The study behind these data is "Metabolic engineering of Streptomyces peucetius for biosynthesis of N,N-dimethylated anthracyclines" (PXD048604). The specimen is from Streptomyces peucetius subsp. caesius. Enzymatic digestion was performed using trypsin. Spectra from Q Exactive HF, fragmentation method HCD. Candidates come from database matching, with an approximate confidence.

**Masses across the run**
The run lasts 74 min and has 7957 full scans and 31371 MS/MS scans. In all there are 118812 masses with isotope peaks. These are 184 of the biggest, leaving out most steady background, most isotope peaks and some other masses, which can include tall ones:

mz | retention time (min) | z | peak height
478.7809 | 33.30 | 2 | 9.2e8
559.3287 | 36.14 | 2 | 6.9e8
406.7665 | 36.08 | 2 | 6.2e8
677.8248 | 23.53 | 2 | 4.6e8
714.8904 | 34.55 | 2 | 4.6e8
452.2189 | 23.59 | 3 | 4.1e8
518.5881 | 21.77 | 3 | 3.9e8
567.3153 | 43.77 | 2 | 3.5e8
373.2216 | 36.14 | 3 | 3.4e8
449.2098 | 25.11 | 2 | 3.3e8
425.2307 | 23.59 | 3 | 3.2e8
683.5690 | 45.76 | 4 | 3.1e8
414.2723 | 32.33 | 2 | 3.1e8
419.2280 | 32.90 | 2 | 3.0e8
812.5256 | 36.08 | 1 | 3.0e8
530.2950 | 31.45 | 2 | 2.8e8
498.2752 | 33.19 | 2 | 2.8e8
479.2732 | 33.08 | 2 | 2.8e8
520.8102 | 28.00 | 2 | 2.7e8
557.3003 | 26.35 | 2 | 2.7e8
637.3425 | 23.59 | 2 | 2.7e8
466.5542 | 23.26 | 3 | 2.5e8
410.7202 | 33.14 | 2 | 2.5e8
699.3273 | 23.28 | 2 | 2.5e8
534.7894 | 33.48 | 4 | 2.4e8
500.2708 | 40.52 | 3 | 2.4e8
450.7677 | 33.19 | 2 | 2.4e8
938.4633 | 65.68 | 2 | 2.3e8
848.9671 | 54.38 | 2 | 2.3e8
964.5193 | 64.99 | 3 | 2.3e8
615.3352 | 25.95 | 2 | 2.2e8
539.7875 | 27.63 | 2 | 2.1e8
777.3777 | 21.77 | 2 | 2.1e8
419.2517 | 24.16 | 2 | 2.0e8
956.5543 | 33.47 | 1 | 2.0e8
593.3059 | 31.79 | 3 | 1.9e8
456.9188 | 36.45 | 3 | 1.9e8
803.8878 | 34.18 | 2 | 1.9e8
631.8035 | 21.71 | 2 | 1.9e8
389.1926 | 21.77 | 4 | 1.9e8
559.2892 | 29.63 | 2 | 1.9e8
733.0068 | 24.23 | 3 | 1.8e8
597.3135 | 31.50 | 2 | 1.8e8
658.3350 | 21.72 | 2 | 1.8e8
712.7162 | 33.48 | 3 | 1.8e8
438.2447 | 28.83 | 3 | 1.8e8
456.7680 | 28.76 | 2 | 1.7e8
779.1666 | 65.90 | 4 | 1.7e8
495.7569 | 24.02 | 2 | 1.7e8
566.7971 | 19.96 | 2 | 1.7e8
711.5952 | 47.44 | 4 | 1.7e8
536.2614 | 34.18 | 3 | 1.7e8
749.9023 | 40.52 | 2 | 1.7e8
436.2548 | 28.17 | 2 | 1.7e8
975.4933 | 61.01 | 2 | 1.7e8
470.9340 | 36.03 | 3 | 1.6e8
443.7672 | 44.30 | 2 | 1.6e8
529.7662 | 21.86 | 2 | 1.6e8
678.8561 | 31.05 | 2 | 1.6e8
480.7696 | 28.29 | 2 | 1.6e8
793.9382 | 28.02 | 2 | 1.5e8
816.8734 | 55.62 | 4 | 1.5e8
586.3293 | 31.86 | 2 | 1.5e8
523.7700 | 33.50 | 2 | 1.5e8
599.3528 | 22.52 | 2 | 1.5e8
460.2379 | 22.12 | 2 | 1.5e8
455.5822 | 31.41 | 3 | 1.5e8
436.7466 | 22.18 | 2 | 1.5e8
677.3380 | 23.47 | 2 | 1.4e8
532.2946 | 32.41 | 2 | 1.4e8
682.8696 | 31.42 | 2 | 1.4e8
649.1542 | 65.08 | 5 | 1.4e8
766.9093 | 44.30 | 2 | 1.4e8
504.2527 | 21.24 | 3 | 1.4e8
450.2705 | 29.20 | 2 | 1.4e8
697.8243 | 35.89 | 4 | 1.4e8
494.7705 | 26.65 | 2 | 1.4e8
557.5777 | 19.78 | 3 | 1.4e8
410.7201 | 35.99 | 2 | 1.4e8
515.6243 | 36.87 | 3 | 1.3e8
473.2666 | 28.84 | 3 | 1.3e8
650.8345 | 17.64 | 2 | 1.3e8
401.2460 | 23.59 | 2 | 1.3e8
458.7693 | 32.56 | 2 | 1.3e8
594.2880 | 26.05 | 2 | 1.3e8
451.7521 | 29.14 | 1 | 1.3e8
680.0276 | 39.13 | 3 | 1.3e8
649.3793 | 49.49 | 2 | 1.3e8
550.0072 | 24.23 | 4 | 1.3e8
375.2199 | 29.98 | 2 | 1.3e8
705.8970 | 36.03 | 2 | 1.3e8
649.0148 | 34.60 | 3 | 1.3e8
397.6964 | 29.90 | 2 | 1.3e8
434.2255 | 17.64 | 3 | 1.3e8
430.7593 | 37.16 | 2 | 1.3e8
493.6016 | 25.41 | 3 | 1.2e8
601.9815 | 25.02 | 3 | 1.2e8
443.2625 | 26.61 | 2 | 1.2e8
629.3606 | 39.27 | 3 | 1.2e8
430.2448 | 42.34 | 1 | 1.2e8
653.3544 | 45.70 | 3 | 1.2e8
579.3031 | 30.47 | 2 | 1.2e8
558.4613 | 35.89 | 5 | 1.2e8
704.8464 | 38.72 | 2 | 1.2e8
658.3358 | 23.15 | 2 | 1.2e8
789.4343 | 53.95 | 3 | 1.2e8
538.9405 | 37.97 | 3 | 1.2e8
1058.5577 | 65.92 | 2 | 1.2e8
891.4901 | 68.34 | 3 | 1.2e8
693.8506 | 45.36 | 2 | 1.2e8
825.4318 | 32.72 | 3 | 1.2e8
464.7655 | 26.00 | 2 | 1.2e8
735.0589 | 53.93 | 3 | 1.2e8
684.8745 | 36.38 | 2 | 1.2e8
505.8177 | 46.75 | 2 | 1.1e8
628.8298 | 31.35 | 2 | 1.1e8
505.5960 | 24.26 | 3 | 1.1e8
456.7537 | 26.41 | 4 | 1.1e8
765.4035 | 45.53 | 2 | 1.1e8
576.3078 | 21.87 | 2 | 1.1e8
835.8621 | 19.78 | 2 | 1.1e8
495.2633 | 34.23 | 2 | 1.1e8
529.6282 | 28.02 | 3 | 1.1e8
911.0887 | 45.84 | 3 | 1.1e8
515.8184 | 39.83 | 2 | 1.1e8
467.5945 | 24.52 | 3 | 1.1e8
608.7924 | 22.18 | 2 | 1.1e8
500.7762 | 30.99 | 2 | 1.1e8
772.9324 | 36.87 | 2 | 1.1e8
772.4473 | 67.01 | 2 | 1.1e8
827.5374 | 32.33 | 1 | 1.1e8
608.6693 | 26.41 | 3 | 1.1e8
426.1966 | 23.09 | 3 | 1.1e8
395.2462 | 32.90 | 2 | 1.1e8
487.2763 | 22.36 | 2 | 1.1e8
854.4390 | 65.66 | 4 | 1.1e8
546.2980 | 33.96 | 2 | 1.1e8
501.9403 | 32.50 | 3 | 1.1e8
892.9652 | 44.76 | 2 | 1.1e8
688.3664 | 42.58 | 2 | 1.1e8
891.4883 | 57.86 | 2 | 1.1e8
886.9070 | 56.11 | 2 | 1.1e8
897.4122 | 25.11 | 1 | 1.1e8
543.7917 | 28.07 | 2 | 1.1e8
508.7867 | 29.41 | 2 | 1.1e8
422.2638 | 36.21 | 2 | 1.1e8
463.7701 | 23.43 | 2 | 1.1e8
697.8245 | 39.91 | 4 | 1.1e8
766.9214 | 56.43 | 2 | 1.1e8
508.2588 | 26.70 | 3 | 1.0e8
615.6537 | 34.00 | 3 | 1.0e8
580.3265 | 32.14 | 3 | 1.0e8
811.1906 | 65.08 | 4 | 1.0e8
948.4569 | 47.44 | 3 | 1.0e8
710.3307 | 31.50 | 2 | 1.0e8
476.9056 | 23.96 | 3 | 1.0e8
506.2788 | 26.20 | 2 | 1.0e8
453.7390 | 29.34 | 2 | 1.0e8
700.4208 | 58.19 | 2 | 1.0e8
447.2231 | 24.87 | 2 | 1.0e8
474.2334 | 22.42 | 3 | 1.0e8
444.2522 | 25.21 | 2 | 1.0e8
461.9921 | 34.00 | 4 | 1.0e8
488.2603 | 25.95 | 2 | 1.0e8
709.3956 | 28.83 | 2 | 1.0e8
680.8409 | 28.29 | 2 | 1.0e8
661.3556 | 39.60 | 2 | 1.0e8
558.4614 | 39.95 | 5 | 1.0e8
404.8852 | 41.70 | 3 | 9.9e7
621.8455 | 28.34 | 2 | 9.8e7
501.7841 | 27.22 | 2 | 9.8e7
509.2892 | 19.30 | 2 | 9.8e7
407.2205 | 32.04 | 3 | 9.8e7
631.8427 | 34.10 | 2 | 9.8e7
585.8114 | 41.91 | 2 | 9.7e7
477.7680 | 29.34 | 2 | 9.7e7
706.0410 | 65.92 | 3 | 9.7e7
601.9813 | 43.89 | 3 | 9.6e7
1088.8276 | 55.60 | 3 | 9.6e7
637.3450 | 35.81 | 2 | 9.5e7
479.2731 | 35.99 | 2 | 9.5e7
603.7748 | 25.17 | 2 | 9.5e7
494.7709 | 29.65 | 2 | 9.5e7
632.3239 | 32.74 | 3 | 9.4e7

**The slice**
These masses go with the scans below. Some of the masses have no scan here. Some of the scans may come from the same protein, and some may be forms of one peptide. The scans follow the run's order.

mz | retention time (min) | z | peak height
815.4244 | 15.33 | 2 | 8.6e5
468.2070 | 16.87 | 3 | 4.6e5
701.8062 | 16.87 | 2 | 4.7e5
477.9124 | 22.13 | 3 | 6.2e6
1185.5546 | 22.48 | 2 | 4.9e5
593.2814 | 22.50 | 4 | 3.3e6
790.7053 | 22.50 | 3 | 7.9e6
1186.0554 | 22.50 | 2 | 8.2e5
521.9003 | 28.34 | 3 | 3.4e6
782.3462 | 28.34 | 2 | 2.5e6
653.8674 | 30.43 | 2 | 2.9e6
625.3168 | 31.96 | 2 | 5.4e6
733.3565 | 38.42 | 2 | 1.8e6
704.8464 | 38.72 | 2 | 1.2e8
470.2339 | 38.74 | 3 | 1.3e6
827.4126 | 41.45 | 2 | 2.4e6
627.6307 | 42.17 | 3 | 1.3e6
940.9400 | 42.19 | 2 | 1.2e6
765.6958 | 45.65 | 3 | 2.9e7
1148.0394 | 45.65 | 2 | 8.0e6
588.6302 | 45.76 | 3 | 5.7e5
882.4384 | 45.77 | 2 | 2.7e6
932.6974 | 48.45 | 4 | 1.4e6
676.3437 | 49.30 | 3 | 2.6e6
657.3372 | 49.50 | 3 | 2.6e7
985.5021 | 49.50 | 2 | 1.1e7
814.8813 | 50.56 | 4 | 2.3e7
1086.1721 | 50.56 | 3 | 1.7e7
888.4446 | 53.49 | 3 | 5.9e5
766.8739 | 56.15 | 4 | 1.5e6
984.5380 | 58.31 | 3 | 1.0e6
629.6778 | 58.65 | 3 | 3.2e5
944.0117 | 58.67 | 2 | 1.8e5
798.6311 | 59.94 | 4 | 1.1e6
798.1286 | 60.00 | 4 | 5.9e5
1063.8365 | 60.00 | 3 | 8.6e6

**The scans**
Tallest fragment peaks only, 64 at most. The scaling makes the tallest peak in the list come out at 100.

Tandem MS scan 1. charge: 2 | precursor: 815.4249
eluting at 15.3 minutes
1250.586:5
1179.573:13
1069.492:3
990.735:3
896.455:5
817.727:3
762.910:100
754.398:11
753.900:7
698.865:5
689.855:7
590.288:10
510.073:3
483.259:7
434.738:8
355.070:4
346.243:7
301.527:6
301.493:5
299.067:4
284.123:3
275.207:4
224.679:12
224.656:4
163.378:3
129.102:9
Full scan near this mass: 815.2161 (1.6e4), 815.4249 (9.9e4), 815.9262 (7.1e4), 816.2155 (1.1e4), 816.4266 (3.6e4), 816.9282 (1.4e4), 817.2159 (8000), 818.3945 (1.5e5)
Possible sequences: no confident match

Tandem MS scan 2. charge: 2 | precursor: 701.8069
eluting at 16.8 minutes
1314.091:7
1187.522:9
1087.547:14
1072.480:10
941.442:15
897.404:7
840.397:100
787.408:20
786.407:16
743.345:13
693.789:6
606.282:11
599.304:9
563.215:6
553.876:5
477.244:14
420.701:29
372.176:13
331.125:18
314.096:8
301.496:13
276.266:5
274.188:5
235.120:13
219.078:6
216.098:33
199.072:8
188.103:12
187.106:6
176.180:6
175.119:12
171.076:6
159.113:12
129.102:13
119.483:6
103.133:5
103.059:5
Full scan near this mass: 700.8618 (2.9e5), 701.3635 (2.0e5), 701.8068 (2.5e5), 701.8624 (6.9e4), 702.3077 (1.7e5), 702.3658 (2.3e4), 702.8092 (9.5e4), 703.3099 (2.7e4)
Possible sequences:
1. NTDMTPHESNTR | 0.99
Protein: Glutamine synthetase (OGH68_09730, A0ABY6I683)
Annotated peaks:
175.119 → y1
188.103 → a2
199.072 → b2-NH3
216.098 → b2
235.120 → internal PH
314.096 → b3-NH3
331.125 → b3
372.176 → y6²⁺
420.701 → y7²⁺
477.244 → y4
563.215 → b5
606.282 → y5
743.345 → y6
840.397 → y7
941.442 → y8
1072.480 → y9
1187.522 → y10

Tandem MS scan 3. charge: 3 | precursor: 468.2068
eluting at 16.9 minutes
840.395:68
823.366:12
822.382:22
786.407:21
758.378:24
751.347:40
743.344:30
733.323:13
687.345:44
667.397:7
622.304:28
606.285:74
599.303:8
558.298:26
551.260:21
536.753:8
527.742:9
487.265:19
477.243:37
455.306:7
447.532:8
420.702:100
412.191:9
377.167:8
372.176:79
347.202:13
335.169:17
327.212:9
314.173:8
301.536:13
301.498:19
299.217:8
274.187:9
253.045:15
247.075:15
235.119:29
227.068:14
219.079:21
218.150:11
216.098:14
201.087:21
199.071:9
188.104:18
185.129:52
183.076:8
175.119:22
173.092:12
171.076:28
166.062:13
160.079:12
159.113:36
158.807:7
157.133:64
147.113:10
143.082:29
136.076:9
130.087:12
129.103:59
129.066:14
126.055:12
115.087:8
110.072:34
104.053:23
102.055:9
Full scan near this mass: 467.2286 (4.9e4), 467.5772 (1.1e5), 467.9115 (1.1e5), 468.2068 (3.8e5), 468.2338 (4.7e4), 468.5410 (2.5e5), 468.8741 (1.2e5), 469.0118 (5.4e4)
The same neutral mass as scan 2, at another charge and at about the same time. Recurring here: scan 2's b2, y1, y4, y5, y6, y6²⁺, y7 and y7²⁺.
Possible sequences:
1. NTDMTPHESNTR | 0.99
Protein: Glutamine synthetase (OGH68_09730, A0ABY6I683)
Annotated peaks:
102.055 → E immonium
104.053 → M immonium
110.072 → H immonium
175.119 → y1
188.104 → a2
199.071 → b2-NH3
216.098 → b2
372.176 → y6²⁺
412.191 → y7-NH3²⁺
420.702 → y7²⁺
477.243 → y4
527.742 → y9-H2O²⁺
606.285 → y5
743.344 → y6
822.382 → y7-H2O
823.366 → y7-NH3
840.395 → y7

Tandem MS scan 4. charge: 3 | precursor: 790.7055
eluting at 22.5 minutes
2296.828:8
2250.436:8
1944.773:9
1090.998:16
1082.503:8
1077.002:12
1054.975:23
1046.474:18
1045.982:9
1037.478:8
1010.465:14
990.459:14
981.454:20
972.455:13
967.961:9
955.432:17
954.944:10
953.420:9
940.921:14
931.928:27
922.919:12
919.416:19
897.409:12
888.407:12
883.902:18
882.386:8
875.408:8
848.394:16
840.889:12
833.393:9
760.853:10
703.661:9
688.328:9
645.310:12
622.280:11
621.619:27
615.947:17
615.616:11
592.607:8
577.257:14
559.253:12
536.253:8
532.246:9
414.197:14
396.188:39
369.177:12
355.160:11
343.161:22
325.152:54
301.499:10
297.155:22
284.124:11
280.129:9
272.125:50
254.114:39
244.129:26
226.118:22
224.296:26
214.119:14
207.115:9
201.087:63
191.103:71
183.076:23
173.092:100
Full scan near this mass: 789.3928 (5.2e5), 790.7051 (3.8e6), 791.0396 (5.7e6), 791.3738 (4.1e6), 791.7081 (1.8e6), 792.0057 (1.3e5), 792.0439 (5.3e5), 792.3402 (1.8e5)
Possible sequences:
1. EAAAAYADKHQAAQHTESVEATA | 0.90
Protein: 1,2-phenylacetyl-CoA epoxidase subunit A (paaA, A0ABY6IBH4)
Annotated peaks:
173.092 → a2
183.076 → b2-H2O
191.103 → y2
201.087 → b2
214.119 → internal AAA
244.129 → a3
254.114 → b3-H2O
272.125 → b3
325.152 → b4-H2O
343.161 → b4
396.188 → b5-H2O
414.197 → b5
559.253 → b6-H2O
577.257 → b6
688.328 → y7-H2O
888.407 → b17-H2O²⁺
897.409 → b17²⁺
931.928 → b18-H2O²⁺
940.921 → b18²⁺
981.454 → b19-H2O²⁺
990.459 → b19²⁺
1010.465 → b10-H2O
1045.982 → b20-H2O²⁺
1046.474 → b20-NH3²⁺
1054.975 → b20²⁺
1077.002 → y21-NH3²⁺

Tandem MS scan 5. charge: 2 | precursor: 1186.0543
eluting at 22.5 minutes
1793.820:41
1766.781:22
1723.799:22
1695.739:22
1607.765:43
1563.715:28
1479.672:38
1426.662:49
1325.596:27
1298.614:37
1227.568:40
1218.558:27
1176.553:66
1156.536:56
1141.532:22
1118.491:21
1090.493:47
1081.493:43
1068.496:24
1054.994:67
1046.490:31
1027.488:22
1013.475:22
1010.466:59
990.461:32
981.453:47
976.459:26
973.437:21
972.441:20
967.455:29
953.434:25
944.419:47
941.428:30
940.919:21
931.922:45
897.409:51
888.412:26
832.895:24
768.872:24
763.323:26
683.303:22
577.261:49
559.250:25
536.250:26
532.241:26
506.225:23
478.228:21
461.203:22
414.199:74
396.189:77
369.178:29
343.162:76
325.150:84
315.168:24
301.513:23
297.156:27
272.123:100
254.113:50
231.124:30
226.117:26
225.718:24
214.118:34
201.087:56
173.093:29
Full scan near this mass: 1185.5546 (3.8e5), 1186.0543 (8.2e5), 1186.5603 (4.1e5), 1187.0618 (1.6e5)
Possible sequences:
1. EAAAAYADKHQAAQHTESVEATA with an M+1 precursor | 0.99
Protein: 1,2-phenylacetyl-CoA epoxidase subunit A (paaA, A0ABY6IBH4)
Annotated peaks:
173.093 → a2
201.087 → b2
214.118 → internal AAA
254.113 → b3-H2O
272.123 → b3
315.168 → a4
325.150 → b4-H2O
343.162 → b4
396.189 → b5-H2O
414.199 → b5
478.228 → internal YADK
559.250 → b6-H2O
577.261 → b6
763.323 → b8
832.895 → b16²⁺
888.412 → b17-H2O²⁺
897.409 → b17²⁺
931.922 → b18-H2O²⁺
940.919 → b18²⁺
941.428 → b18²⁺ 13C
944.419 → y9
981.453 → b19-H2O²⁺
990.461 → b19²⁺
1010.466 → b10-H2O
1046.490 → b20-NH3²⁺
1054.994 → b20²⁺
1081.493 → b21-H2O²⁺
1090.493 → b21²⁺
1156.536 → b11
1176.553 → precursor-H2O²⁺
1227.568 → b12
1298.614 → b13
1325.596 → y13-NH3
1426.662 → b14
1479.672 → y14
1563.715 → b15
1607.765 → y15
1793.820 → b17

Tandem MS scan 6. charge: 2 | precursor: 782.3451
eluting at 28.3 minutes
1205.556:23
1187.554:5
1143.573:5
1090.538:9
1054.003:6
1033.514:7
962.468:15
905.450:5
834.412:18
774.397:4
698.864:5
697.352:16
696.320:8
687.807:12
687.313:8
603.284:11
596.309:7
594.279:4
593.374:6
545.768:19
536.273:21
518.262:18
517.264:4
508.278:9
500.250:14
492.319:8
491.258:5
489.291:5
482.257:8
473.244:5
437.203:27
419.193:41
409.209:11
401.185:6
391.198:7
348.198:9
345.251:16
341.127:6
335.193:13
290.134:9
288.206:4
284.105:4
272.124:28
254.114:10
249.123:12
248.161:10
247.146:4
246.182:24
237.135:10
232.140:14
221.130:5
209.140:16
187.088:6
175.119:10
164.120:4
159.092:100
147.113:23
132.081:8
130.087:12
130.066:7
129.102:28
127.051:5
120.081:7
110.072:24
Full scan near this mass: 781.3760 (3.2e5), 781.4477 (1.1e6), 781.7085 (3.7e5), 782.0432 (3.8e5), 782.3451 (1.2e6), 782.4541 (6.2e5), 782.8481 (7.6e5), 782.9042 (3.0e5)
Possible sequences:
1. GDWN(deam)GAGAHTNFSTK | 0.99
Protein: Glutamine synthetase (OGH68_09730, A0ABY6I683)
Annotated peaks:
110.072 → H immonium
120.081 → F immonium
129.102 → y1-H2O
130.087 → y1-NH3
147.113 → y1
159.092 → W immonium
248.161 → y2
335.193 → y3
341.127 → b3-H2O
482.257 → y4
517.264 → y10²⁺
545.768 → y11²⁺
594.279 → y12-H2O²⁺
596.309 → y5
603.284 → y12²⁺
687.313 → y13-H2O²⁺
687.807 → y13-NH3²⁺
696.320 → y13²⁺
697.352 → y6
834.412 → y7
905.450 → y8
962.468 → y9
1033.514 → y10
1090.538 → y11
1187.554 → y12-H2O
1205.556 → y12

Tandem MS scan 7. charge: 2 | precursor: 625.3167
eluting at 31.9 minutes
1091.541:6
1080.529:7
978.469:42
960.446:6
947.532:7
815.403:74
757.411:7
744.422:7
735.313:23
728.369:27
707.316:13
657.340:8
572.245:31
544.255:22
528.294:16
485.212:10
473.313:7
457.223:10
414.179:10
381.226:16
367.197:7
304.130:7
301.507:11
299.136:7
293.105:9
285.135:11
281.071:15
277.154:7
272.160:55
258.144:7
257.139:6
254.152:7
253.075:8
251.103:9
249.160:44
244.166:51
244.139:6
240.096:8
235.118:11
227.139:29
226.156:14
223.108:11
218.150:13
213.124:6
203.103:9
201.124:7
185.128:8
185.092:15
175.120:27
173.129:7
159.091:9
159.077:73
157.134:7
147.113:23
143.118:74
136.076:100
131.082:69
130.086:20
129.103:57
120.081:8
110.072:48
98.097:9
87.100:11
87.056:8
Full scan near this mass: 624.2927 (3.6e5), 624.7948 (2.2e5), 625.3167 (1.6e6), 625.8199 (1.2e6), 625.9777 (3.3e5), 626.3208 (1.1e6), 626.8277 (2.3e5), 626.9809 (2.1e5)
Possible sequences:
1. SALYSAEFHPK | 0.99
Annotated peaks:
110.072 → H immonium
120.081 → F immonium
129.103 → y1-H2O
130.086 → y1-NH3
131.082 → a2
136.076 → Y immonium
147.113 → y1
157.134 → internal AL-CO
159.077 → b2
185.128 → internal AL
223.108 → internal YS-CO
226.156 → y2-H2O
227.139 → y2-NH3
235.118 → internal HP
244.166 → y2
249.160 → internal LY-CO
251.103 → internal YS
254.152 → b3-H2O
257.139 → internal FH-CO
272.160 → b3
277.154 → internal LY
285.135 → internal FH
381.226 → y3
414.179 → internal EFH
485.212 → internal AEFH
528.294 → y4
657.340 → y5
728.369 → y6
815.403 → y7
960.446 → y8-H2O
978.469 → y8
1091.541 → y9

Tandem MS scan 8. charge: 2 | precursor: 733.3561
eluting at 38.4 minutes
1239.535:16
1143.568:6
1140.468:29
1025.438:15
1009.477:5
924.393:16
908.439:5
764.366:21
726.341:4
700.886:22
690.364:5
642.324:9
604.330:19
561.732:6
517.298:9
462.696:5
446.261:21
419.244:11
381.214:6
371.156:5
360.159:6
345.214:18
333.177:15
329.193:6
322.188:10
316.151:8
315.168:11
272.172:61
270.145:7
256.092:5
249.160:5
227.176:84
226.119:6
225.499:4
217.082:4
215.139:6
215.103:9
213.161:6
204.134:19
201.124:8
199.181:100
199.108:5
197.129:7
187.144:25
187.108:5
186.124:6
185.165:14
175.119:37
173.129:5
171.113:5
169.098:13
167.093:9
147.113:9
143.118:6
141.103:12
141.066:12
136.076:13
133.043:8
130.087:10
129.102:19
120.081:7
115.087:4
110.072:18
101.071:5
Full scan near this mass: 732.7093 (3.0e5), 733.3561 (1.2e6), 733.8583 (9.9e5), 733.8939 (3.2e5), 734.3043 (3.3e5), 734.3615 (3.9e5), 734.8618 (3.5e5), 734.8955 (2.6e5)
Possible sequences:
1. LLVDTC(cam)C(cam)SALEK(cam) | 0.40
2. LLVDTC(cam)C(cam)SALE(cam)K | 0.30
Protein: Glutamine synthetase (OGH68_09730, A0ABY6I683), if the peptide is right
Annotated peaks for the first candidate:
133.043 → C(cam) immonium
185.165 → internal LV-CO
186.124 → y1-H2O
187.108 → y1-NH3
199.181 → a2
204.134 → y1
213.161 → internal LV
215.103 → internal VD
217.082 → internal DT
227.176 → b2
315.168 → y2-H2O
316.151 → y2-NH3
333.177 → y2
446.261 → y3
462.696 → y7²⁺
517.298 → y4
561.732 → y9-H2O²⁺
604.330 → y5
764.366 → y6
924.393 → y7
1025.438 → y8
1140.468 → y9
1239.535 → y10

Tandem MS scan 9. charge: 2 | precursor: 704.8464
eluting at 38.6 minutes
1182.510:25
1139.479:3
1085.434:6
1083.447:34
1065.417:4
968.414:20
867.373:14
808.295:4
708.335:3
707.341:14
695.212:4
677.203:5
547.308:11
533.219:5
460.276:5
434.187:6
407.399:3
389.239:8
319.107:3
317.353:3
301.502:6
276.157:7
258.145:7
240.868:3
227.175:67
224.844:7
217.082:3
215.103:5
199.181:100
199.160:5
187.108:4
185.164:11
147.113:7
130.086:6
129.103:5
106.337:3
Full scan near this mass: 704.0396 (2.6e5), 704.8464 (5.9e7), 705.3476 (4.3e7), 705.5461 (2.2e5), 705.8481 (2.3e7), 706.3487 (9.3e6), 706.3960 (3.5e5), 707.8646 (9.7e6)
Possible sequences:
1. LLVDTC(cam)C(cam)SALEK | 0.99
Protein: Glutamine synthetase (OGH68_09730, A0ABY6I683)
Annotated peaks:
129.103 → y1-H2O
130.086 → y1-NH3
147.113 → y1
187.108 → internal VD-CO
199.181 → a2
215.103 → internal VD
217.082 → internal DT
227.175 → b2
258.145 → y2-H2O
276.157 → y2
319.107 → internal C(cam)SA
389.239 → y3
434.187 → y7²⁺
460.276 → y4
533.219 → y9-H2O²⁺
547.308 → y5
707.341 → y6
867.373 → y7
968.414 → y8
1083.447 → y9
1182.510 → y10

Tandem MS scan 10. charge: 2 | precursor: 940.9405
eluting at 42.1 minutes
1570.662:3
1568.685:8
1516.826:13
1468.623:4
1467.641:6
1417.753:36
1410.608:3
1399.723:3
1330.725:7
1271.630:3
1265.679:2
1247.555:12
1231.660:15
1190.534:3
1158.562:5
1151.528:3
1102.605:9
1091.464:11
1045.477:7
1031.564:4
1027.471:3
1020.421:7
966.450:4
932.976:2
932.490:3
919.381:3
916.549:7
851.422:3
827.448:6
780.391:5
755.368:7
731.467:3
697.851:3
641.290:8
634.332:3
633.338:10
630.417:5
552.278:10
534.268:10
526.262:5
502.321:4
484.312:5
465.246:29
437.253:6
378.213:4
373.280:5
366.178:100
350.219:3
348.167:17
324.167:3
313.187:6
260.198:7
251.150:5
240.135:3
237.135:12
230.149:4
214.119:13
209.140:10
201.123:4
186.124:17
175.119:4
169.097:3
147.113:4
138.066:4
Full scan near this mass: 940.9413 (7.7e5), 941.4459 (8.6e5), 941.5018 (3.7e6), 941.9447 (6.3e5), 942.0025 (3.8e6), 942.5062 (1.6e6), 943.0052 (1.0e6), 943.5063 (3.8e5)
Possible sequences:
1. NVVTGYGVATYDDYTSR | 0.99
Annotated peaks:
175.119 → y1
186.124 → a2
214.119 → b2
313.187 → b3
526.262 → y4
641.290 → y5
919.381 → y7
1020.421 → y8
1091.464 → y9
1190.534 → y10
1247.555 → y11
1410.608 → y12
1467.641 → y13
1568.685 → y14
Probably co-isolated: DLHVSVEADNATKEILK (2+), giving y1 147.113, y2 260.198, b3 366.178, y3 373.280, b4 465.246, y4 502.321, b5 552.278, y5 630.417, y6 731.467, b7 780.391, b8 851.422, y8 916.549, b9 966.450, y10 1102.605, b11 1151.528, y11 1231.660, y12 1330.725, y13 1417.753, y14 1516.826

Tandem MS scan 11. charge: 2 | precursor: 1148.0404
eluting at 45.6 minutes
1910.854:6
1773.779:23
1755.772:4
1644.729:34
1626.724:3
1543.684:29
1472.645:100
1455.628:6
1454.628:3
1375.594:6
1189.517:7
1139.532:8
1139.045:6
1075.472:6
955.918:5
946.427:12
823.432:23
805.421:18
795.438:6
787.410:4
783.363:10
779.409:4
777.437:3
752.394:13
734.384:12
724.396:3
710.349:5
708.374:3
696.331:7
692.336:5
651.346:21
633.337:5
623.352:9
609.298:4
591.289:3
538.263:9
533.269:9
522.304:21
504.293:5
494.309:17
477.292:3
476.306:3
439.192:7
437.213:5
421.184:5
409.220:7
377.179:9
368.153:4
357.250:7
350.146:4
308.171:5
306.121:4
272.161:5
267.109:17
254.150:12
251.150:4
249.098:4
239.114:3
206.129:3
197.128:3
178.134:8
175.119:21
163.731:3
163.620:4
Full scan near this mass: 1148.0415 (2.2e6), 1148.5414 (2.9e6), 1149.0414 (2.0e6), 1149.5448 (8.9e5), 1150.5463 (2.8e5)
Possible sequences:
1. LTGLHETAPWNEYSYGVSDR | 0.99
Protein: Glutamine synthetase (OGH68_09730, A0ABY6I683)
Annotated peaks:
175.119 → y1
197.128 → b2-H2O
239.114 → internal HE-CO
249.098 → internal HE-H2O
251.150 → internal LH
254.150 → b3-H2O
267.109 → internal HE
272.161 → b3
308.171 → internal GLH
377.179 → y3
409.220 → internal TGLH
437.213 → internal GLHE
439.192 → internal HETA
494.309 → a5
504.293 → b5-H2O
522.304 → b5
533.269 → y5
623.352 → a6
633.337 → b6-H2O
651.346 → b6
696.331 → y6
724.396 → a7
734.384 → b7-H2O
752.394 → b7
783.363 → y7
795.438 → a8
805.421 → b8-H2O
823.432 → b8
946.427 → y8
955.918 → y16²⁺
1075.472 → y9
1139.532 → precursor-NH3²⁺
1189.517 → y10
1375.594 → y11
1454.628 → y12-H2O
1455.628 → y12-NH3
1472.645 → y12
1543.684 → y13
1626.724 → y14-H2O
1644.729 → y14
1755.772 → y15-H2O
1773.779 → y15

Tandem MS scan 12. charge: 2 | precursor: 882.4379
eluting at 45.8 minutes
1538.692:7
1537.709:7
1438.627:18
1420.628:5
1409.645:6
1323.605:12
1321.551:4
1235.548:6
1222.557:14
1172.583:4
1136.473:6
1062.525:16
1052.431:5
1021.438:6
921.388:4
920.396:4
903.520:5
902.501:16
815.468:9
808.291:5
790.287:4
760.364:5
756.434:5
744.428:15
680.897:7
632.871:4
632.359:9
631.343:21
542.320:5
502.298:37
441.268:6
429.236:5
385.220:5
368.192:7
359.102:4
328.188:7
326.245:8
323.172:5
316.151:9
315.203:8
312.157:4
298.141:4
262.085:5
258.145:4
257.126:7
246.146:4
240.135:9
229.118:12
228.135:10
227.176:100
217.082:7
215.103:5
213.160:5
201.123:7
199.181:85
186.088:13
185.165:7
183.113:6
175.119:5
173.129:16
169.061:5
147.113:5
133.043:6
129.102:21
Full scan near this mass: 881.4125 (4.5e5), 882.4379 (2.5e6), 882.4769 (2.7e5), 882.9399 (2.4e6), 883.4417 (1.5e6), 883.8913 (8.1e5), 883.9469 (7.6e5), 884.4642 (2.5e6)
Against scan 9, the neutral mass is about 355.18 Da heavier. Recurring here: that scan's b2. Shifted by that mass: scan 9's y1 to 502.298 (y5 here), y2 to 631.343 (y6 here), y3 to 744.428 (y7 here), y4 to 815.468 (y8 here), y5 to 902.501 (y9 here).
Possible sequences:
1. LLVDTC(cam)C(cam)SALEKAGQV | 0.99
Protein: Glutamine synthetase (OGH68_09730, A0ABY6I683)
Annotated peaks:
133.043 → C(cam) immonium
185.165 → internal LV-CO
186.088 → internal GQ
199.181 → a2
213.160 → internal LV
215.103 → internal VD
217.082 → internal DT
227.176 → b2
228.135 → y2-H2O
229.118 → y2-NH3
240.135 → internal EK-H2O
246.146 → y2
257.126 → internal AGQ
258.145 → internal EK
262.085 → internal TC(cam)
298.141 → internal VDT-H2O
316.151 → internal VDT
326.245 → b3
328.188 → internal LVD
385.220 → internal KAGQ
429.236 → internal LVDT
441.268 → b4
502.298 → y5
542.320 → b5
631.343 → y6
744.428 → y7
815.468 → y8
902.501 → y9
1062.525 → y10
1222.557 → y11
1323.605 → y12
1420.628 → y13-H2O
1438.627 → y13
1537.709 → y14

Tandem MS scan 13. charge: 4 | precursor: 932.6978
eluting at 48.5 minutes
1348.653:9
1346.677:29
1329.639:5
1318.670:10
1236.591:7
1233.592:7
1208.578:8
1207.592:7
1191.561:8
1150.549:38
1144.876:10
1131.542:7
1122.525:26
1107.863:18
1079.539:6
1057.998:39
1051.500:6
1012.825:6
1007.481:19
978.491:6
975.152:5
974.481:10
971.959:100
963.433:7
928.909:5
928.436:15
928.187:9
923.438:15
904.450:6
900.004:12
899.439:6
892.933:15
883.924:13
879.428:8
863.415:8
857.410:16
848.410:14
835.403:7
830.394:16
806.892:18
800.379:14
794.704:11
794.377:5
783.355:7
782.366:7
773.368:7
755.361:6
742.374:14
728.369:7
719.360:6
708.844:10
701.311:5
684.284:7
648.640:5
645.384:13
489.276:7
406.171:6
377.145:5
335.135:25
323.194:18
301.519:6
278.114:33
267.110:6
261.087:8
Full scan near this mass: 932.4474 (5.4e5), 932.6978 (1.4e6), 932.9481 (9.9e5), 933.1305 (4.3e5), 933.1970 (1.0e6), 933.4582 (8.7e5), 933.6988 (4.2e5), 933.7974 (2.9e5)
Possible sequences:
1. NYGAGIDDRLTGLHETAPWNEYSYGVSDRGASVR with an M+1 precursor | 0.99
Protein: Glutamine synthetase (OGH68_09730, A0ABY6I683)
Annotated peaks:
261.087 → b2-NH3
267.110 → internal HE
278.114 → b2
323.194 → y6²⁺
335.135 → b3
406.171 → b4
489.276 → y5
645.384 → y6
708.844 → y13²⁺
742.374 → b14²⁺
773.368 → y14²⁺
794.377 → y21³⁺
794.704 → y21³⁺ 13C
806.892 → b15²⁺
830.394 → y15²⁺
848.410 → b16-H2O²⁺
857.410 → b16²⁺
883.924 → b17-H2O²⁺
892.933 → b17²⁺
923.438 → y16²⁺
928.187 → precursor-NH3⁴⁺
928.436 → precursor-NH3⁴⁺ 13C
963.433 → y17-NH3²⁺
971.959 → y17²⁺
974.481 → y26³⁺
1007.481 → y18²⁺
1012.825 → y27³⁺
1057.998 → y19²⁺
1107.863 → y30³⁺
1122.525 → y20²⁺
1131.542 → y31³⁺
1150.549 → y32³⁺
1233.592 → b12
1236.591 → y12-NH3
1318.670 → a13
1329.639 → b13-NH3
1346.677 → b13

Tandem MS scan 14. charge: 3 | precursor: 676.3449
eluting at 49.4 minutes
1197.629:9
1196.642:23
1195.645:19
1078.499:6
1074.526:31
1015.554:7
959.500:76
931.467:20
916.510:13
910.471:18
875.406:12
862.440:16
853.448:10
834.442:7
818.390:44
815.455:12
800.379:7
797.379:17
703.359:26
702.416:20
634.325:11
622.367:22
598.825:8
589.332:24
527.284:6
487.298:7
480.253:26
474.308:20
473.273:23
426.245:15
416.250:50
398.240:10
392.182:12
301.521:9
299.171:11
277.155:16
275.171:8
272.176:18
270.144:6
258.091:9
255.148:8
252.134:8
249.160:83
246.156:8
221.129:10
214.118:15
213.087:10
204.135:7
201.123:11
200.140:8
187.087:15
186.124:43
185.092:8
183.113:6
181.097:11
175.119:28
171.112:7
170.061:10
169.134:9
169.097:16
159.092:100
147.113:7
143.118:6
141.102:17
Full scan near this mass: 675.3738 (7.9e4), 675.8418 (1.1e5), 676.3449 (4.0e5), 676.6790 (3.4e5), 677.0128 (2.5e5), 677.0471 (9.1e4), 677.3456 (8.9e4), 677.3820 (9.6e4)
Possible sequences:
1. TFK(cam)AEYIWIDGTEPTAK | 0.35
2. (cam)-TFKAEYIWIDGTEPTAK | 0.30
3. TFKAE(cam)YIWIDGTEPTAK | 0.05
Protein: Glutamine synthetase (OGH68_09730, A0ABY6I683), if the peptide is right
Annotated peaks for the first candidate:
147.113 → y1
159.092 → W immonium
200.140 → y2-H2O
201.123 → y2-NH3
221.129 → a2
252.134 → internal PTA-H2O
270.144 → internal PTA
398.240 → y4-H2O
416.250 → y4
527.284 → y5-H2O
634.325 → b5
703.359 → y7
797.379 → b6
800.379 → y8-H2O
818.390 → y8
910.471 → b7
931.467 → y9

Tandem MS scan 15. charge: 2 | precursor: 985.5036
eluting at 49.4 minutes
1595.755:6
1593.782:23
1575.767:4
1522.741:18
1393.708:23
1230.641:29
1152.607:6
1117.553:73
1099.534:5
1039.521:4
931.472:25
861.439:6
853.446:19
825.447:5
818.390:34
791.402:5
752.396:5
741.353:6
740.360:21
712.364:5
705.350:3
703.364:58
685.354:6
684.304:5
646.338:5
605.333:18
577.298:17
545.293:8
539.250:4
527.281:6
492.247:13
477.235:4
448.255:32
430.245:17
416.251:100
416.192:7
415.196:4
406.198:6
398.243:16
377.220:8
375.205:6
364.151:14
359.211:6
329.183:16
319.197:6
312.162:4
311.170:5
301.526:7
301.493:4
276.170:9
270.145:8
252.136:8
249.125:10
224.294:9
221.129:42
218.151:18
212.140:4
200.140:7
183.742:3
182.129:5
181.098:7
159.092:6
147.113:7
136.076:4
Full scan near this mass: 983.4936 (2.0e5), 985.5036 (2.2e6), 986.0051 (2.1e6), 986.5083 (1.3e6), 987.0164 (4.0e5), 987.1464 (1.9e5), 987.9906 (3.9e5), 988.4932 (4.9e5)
Possible sequences:
1. TFKAEYIWIDGTEPTAK | 0.99
Protein: Glutamine synthetase (OGH68_09730, A0ABY6I683)
Annotated peaks:
136.076 → Y immonium
147.113 → y1
159.092 → W immonium
200.140 → y2-H2O
218.151 → y2
221.129 → a2
249.125 → b2
252.136 → internal PTA-H2O
270.145 → internal PTA
276.170 → internal FK
311.170 → internal KAE-H2O
319.197 → y3
329.183 → internal KAE
359.211 → b3-H2O
364.151 → internal AEY
377.220 → b3
398.243 → y4-H2O
406.198 → internal EYI
415.196 → internal WID
416.251 → y4
430.245 → b4-H2O
448.255 → b4
477.235 → internal AEYI
492.247 → internal KAEY
527.281 → y5-H2O
545.293 → y5
577.298 → b5
646.338 → y6
685.354 → y7-H2O
703.364 → y7
712.364 → a6
740.360 → b6
818.390 → y8
825.447 → a7
853.446 → b7
861.439 → y15²⁺
931.472 → y9
1039.521 → b8
1099.534 → y10-H2O
1117.553 → y10
1152.607 → b9
1230.641 → y11
1393.708 → y12
1522.741 → y13
1575.767 → y14-H2O
1593.782 → y14

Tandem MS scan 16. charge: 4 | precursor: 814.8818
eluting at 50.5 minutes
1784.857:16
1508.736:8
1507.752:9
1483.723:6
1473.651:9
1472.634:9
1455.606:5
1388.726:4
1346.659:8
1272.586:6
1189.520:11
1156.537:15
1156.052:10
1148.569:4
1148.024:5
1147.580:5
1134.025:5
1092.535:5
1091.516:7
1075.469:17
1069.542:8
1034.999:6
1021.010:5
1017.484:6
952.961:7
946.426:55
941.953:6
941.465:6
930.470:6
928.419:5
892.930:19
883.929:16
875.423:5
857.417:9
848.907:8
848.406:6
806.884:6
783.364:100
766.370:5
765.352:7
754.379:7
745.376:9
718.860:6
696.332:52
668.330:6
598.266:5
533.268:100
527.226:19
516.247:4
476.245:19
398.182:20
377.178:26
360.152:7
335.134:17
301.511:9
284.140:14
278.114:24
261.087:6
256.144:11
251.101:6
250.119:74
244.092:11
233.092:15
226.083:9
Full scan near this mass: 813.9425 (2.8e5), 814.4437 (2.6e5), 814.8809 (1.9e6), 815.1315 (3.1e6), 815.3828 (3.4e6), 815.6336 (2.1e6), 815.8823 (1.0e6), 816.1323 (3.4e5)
Compared with scan 11, the neutral mass is about 961.43 Da heavier. The peaks in common include scan 11's y3, y5, y6, y7, y8, y9, y10 and y12. Shifted by that mass: scan 11's b5 to 1483.723 (b14 here), b8 to 1784.857 (b17 here).
Possible sequences:
1. NYGAGIDDRLTGLHETAPWNEYSYGVSDR | 0.99
Protein: Glutamine synthetase (OGH68_09730, A0ABY6I683)
Annotated peaks:
226.083 → internal NE-H2O
233.092 → internal YS-H2O
244.092 → internal NE
250.119 → a2
251.101 → internal YS
256.144 → internal PW-CO
261.087 → b2-NH3
278.114 → b2
284.140 → internal PW
335.134 → b3
360.152 → y3-NH3
377.178 → y3
398.182 → internal PWN
476.245 → y4
516.247 → y5-NH3
527.226 → internal PWNE
533.268 → y5
696.332 → y6
765.352 → y7-H2O
783.364 → y7
806.884 → b15²⁺
848.406 → b16-H2O²⁺
848.907 → b16-NH3²⁺
857.417 → b16²⁺
883.929 → b17-H2O²⁺
892.930 → b17²⁺
928.419 → y8-H2O
941.465 → b18²⁺
946.426 → y8
1075.469 → y9
1091.516 → b20²⁺
1148.024 → y20²⁺
1156.052 → b21²⁺
1189.520 → y10
1272.586 → b23-NH3²⁺
1346.659 → b13
1455.606 → y12-NH3
1472.634 → y12
1483.723 → b14
1784.857 → b17

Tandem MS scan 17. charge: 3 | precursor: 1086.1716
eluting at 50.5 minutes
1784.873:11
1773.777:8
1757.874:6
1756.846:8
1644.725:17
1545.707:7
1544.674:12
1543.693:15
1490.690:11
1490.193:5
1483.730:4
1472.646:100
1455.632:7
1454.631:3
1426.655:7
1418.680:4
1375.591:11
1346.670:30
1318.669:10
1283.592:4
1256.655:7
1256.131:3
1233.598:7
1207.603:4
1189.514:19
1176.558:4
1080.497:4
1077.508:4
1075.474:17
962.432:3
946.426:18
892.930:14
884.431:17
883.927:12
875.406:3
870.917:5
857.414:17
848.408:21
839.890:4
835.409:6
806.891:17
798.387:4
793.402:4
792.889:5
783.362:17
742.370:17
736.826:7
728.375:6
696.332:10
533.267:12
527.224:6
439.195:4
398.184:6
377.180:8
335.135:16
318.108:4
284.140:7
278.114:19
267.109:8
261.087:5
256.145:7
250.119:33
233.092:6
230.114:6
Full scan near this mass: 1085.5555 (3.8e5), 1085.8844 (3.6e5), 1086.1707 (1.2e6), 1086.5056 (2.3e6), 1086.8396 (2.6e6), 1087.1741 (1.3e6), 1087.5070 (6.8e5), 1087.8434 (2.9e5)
The same neutral mass as scan 16, at another charge and at about the same time. Shared peaks include that scan's y3, y5, y6, y7, y8, y9, y10 and y12.
Possible sequences:
1. NYGAGIDDRLTGLHETAPWNEYSYGVSDR | 0.99
Protein: Glutamine synthetase (OGH68_09730, A0ABY6I683)
Annotated peaks:
230.114 → y4-NH3²⁺
250.119 → a2
256.145 → internal PW-CO
261.087 → b2-NH3
267.109 → internal HE
278.114 → b2
284.140 → internal PW
318.108 → b3-NH3
335.135 → b3
377.180 → y3
398.184 → internal PWN
439.195 → internal HETA
527.224 → internal PWNE
533.267 → y5
696.332 → y6
736.826 → y12²⁺
742.370 → b14²⁺
783.362 → y7
798.387 → b15-NH3²⁺
806.891 → b15²⁺
848.408 → b16-H2O²⁺
857.414 → b16²⁺
883.927 → b17-H2O²⁺
884.431 → b17-NH3²⁺
892.930 → b17²⁺
946.426 → y8
962.432 → b9
1075.474 → y9
1080.497 → precursor-NH3³⁺
1176.558 → b11
1189.514 → y10
1233.598 → b12
1283.592 → y22²⁺
1318.669 → a13
1346.670 → b13
1375.591 → y11
1454.631 → y12-H2O
1455.632 → y12-NH3
1472.646 → y12
1483.730 → b14
1490.193 → y27²⁺
1490.690 → y27²⁺ 13C
1543.693 → y13
1644.725 → y14
1773.777 → y15
1784.873 → b17

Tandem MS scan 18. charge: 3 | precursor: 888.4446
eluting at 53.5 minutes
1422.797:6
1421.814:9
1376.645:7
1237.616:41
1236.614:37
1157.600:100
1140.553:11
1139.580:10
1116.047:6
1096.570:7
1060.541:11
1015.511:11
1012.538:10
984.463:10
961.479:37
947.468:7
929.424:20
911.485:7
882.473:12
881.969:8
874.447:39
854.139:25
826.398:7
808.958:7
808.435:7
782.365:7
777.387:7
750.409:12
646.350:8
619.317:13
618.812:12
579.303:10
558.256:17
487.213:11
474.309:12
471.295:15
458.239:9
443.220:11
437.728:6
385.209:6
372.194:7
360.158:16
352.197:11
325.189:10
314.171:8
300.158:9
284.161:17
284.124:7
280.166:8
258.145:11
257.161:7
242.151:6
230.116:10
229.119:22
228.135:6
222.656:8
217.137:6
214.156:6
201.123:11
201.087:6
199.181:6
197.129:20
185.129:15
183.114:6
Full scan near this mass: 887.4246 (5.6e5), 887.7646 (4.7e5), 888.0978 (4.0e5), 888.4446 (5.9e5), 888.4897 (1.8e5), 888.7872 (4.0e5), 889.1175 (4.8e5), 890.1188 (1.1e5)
Possible sequences: no peptide assigned

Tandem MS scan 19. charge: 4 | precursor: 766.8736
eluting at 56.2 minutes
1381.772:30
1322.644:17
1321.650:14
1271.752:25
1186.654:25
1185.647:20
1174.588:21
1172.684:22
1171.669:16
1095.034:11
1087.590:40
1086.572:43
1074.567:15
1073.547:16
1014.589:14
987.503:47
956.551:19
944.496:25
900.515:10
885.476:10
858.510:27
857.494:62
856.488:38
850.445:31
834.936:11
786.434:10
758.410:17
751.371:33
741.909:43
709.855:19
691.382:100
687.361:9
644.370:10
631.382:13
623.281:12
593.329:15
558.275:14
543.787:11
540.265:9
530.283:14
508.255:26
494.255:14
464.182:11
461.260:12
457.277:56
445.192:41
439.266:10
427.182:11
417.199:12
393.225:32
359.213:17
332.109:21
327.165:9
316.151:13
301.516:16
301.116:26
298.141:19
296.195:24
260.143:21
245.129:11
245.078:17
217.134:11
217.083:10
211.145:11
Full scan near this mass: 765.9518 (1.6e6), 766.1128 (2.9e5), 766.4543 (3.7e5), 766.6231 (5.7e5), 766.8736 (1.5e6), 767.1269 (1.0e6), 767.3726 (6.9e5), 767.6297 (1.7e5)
Possible sequences:
1. LSDEIN(deam)GQYGTDTWTPVVVHVKDDFAR with an M+1 precursor | 0.80
2. LSDEINGQ(deam)YGTDTWTPVVVHVKDDFAR with an M+1 precursor | 0.10
Annotated peaks for the first candidate:
217.083 → internal TD
245.078 → internal DE
296.195 → internal PVV
298.141 → b3-H2O
301.116 → internal N(deam)GQ
316.151 → b3
332.109 → internal SDE
393.225 → y3
417.199 → a4
427.182 → b4-H2O
445.192 → b4
461.260 → y12³⁺
464.182 → internal N(deam)GQY
494.255 → y8²⁺
508.255 → y4
530.283 → a5
540.265 → b5-H2O
543.787 → y9²⁺
558.275 → b5
593.329 → y10²⁺
623.281 → y5
691.382 → y12²⁺
741.909 → y13²⁺
751.371 → y6
834.936 → y14²⁺
850.445 → y7
885.476 → y15²⁺
987.503 → y8
1086.572 → y9
1095.034 → y19-NH3²⁺
1185.647 → y10
1186.654 → y10 13C
1381.772 → y12

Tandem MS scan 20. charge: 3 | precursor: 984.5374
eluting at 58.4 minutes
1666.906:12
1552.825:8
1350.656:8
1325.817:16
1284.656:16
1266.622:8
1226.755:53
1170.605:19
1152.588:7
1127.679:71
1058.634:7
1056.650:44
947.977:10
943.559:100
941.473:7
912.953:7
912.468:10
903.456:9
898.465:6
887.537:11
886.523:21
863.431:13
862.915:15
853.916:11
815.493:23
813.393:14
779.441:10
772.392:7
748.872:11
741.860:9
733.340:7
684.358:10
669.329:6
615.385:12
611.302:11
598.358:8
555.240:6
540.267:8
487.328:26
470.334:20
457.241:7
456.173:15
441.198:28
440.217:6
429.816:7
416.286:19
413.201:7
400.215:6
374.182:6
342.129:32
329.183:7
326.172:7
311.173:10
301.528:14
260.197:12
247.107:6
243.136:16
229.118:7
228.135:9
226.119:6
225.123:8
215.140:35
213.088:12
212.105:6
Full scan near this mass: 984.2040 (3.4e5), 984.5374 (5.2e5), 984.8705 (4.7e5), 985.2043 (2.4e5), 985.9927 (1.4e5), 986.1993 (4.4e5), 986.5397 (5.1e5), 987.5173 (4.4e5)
Possible sequences: none found

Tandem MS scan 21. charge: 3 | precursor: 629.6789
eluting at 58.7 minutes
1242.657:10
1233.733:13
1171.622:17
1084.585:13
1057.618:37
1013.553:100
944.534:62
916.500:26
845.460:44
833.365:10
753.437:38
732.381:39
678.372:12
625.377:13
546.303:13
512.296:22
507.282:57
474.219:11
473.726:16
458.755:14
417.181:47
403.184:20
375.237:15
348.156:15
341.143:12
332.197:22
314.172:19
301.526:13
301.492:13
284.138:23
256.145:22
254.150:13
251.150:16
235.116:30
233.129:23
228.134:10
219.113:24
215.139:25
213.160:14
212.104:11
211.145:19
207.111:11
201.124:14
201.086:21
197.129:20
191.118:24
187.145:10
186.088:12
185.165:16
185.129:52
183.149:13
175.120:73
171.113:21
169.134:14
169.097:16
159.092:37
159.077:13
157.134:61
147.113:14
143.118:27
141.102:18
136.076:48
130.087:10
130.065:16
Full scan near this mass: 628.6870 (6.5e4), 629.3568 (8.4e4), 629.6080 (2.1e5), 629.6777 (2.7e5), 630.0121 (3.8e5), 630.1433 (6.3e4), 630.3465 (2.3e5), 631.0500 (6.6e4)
Possible sequences:
1. ALFAELASAPYGALHTVR | 0.99
Annotated peaks:
136.076 → Y immonium
157.134 → a2
175.120 → y1
185.129 → b2
314.172 → internal AEL
332.197 → b3
348.156 → internal FAE
375.237 → y3
458.755 → y8²⁺
507.282 → y9²⁺
512.296 → y4
625.377 → y5
678.372 → y13²⁺
753.437 → y7
916.500 → y8
1013.553 → y9
1084.585 → y10
1171.622 → y11
1242.657 → y12

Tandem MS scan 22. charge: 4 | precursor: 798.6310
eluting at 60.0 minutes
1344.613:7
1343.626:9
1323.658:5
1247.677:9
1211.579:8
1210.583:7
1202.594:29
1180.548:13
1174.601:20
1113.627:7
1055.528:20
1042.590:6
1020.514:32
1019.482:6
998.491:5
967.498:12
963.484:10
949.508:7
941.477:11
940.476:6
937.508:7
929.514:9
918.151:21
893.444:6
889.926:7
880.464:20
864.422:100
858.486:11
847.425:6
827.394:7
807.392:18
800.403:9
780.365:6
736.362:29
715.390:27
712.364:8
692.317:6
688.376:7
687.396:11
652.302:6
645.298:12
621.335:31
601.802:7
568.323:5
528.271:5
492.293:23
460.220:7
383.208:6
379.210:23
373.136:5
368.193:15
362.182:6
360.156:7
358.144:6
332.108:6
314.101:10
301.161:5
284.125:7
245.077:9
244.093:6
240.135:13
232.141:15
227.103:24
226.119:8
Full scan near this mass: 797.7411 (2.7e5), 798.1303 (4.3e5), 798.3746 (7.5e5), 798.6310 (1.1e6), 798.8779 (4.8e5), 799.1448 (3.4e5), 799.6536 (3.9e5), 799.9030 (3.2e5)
Possible sequences:
1. GSRPLGFPEGGFPAAQGGYYC(cam)GVGADEIFGR with an M+2 precursor | 0.99
Protein: Glutamine synthetase (OGH68_09730, A0ABY6I683)
Annotated peaks:
227.103 → internal PE
232.141 → y2
240.135 → internal PAA
244.093 → internal EGG
245.077 → internal DE
284.125 → internal PEG
301.161 → b3
362.182 → y3-NH3
368.193 → internal PAAQ
373.136 → internal GADE
379.210 → y3
492.293 → y4
528.271 → b11²⁺
568.323 → b6
601.802 → b12²⁺
621.335 → y5
687.396 → a7
712.364 → b15-H2O²⁺
715.390 → b7
736.362 → y6
807.392 → y7
864.422 → y8
941.477 → b9
963.484 → y9
1020.514 → y10
1055.528 → b11
1174.601 → a12
1180.548 → y11
1202.594 → b12

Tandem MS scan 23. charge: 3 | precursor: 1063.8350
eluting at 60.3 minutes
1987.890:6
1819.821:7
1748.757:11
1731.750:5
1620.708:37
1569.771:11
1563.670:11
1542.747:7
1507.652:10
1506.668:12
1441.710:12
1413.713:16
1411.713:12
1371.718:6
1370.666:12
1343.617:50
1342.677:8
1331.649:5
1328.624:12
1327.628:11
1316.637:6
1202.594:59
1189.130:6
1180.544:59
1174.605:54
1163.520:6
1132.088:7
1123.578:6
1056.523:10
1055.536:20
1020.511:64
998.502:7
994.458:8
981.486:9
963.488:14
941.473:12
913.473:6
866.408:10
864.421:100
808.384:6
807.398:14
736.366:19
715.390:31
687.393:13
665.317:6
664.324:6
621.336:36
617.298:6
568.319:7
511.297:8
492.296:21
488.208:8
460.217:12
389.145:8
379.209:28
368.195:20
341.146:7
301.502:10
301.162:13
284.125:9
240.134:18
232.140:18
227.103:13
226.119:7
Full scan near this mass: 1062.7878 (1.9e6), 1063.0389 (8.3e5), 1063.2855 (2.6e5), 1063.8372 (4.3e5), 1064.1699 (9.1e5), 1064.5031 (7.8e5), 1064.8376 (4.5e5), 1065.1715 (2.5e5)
Possible sequences:
1. GSRPLGFPEGGFPAAQGGYYC(cam)GVGADEIFGR | 0.99
Protein: Glutamine synthetase (OGH68_09730, A0ABY6I683)
Annotated peaks:
227.103 → internal PE
232.140 → y2
240.134 → internal PAA
284.125 → internal PEG
301.162 → b3
341.146 → internal PEGG
368.195 → internal PAAQ
379.209 → y3
492.296 → y4
511.297 → b5
568.319 → b6
621.336 → y5
687.393 → a7
715.390 → b7
736.366 → y6
807.398 → y7
864.421 → y8
941.473 → b9
963.488 → y9
981.486 → b10-NH3
994.458 → y19²⁺
998.502 → b10
1020.511 → y10
1055.536 → b11
1163.520 → b23²⁺
1174.605 → a12
1180.544 → y11
1202.594 → b12
1343.617 → y12
1370.666 → b14
1441.710 → b15
1506.668 → y13
1563.670 → y14
1569.771 → b16
1620.708 → y15
1731.750 → y16-NH3
1748.757 → y16
1819.821 → y17
1987.890 → y19

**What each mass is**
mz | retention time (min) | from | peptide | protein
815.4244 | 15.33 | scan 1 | unlabelled | -
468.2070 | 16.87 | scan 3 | NTDMTPHESNTR | Glutamine synthetase (A0ABY6I683)
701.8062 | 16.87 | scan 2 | NTDMTPHESNTR | Glutamine synthetase (A0ABY6I683)
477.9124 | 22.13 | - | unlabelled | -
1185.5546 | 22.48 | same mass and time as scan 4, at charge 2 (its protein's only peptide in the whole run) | EAAAAYADKHQAAQHTESVEATA | paaA (rests on one peptide)
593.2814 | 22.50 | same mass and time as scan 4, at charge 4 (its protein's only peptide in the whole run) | EAAAAYADKHQAAQHTESVEATA | paaA (rests on one peptide)
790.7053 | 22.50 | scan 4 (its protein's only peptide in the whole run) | EAAAAYADKHQAAQHTESVEATA | paaA (rests on one peptide)
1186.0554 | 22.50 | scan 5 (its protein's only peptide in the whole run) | EAAAAYADKHQAAQHTESVEATA with an M+1 precursor | paaA (rests on one peptide)
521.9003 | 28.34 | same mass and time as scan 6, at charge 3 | GDWN(deam)GAGAHTNFSTK | Glutamine synthetase (A0ABY6I683)
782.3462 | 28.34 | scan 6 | GDWN(deam)GAGAHTNFSTK | Glutamine synthetase (A0ABY6I683)
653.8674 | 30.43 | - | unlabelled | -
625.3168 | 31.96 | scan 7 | SALYSAEFHPK | -
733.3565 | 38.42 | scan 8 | LLVDTC(cam)C(cam)SALEK(cam) (only a guess) | Glutamine synthetase (A0ABY6I683), if the peptide is right
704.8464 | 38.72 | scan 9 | LLVDTC(cam)C(cam)SALEK | Glutamine synthetase (A0ABY6I683)
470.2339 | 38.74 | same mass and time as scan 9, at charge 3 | LLVDTC(cam)C(cam)SALEK | Glutamine synthetase (A0ABY6I683)
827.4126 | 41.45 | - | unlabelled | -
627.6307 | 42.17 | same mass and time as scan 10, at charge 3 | NVVTGYGVATYDDYTSR | -
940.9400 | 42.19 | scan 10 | NVVTGYGVATYDDYTSR | -
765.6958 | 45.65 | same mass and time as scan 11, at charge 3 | LTGLHETAPWNEYSYGVSDR | Glutamine synthetase (A0ABY6I683)
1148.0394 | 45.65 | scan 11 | LTGLHETAPWNEYSYGVSDR | Glutamine synthetase (A0ABY6I683)
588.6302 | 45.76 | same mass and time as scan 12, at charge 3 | LLVDTC(cam)C(cam)SALEKAGQV | Glutamine synthetase (A0ABY6I683)
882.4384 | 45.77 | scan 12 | LLVDTC(cam)C(cam)SALEKAGQV | Glutamine synthetase (A0ABY6I683)
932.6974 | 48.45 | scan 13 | NYGAGIDDRLTGLHETAPWNEYSYGVSDRGASVR with an M+1 precursor | Glutamine synthetase (A0ABY6I683)
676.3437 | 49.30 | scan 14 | TFK(cam)AEYIWIDGTEPTAK (only a guess) | Glutamine synthetase (A0ABY6I683), if the peptide is right
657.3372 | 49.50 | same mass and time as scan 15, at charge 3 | TFKAEYIWIDGTEPTAK | Glutamine synthetase (A0ABY6I683)
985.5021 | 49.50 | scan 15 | TFKAEYIWIDGTEPTAK | Glutamine synthetase (A0ABY6I683)
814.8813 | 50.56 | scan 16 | NYGAGIDDRLTGLHETAPWNEYSYGVSDR | Glutamine synthetase (A0ABY6I683)
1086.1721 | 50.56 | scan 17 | NYGAGIDDRLTGLHETAPWNEYSYGVSDR | Glutamine synthetase (A0ABY6I683)
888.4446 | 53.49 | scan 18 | unlabelled | -
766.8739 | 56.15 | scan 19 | LSDEIN(deam)GQYGTDTWTPVVVHVKDDFAR with an M+1 precursor (uncertain) | -
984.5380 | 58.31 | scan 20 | unlabelled | -
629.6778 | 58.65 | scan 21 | ALFAELASAPYGALHTVR | -
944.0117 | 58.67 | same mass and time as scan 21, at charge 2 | ALFAELASAPYGALHTVR | -
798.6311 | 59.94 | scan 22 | GSRPLGFPEGGFPAAQGGYYC(cam)GVGADEIFGR with an M+2 precursor | Glutamine synthetase (A0ABY6I683)
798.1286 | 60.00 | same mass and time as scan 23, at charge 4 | GSRPLGFPEGGFPAAQGGYYC(cam)GVGADEIFGR | Glutamine synthetase (A0ABY6I683)
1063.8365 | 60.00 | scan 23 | GSRPLGFPEGGFPAAQGGYYC(cam)GVGADEIFGR | Glutamine synthetase (A0ABY6I683)

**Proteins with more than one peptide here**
- Scans 2, 3, 6, 9, 11, 12, 13, 15, 16, 17, 22 and 23: 9 peptides of Glutamine synthetase (OGH68_09730, A0ABY6I683). These scans cover residues 2-18, 82-93, 121-151, 223-237, 265-298 and 328-343 of its 343 residues. Scans 8 and 14 may belong here too.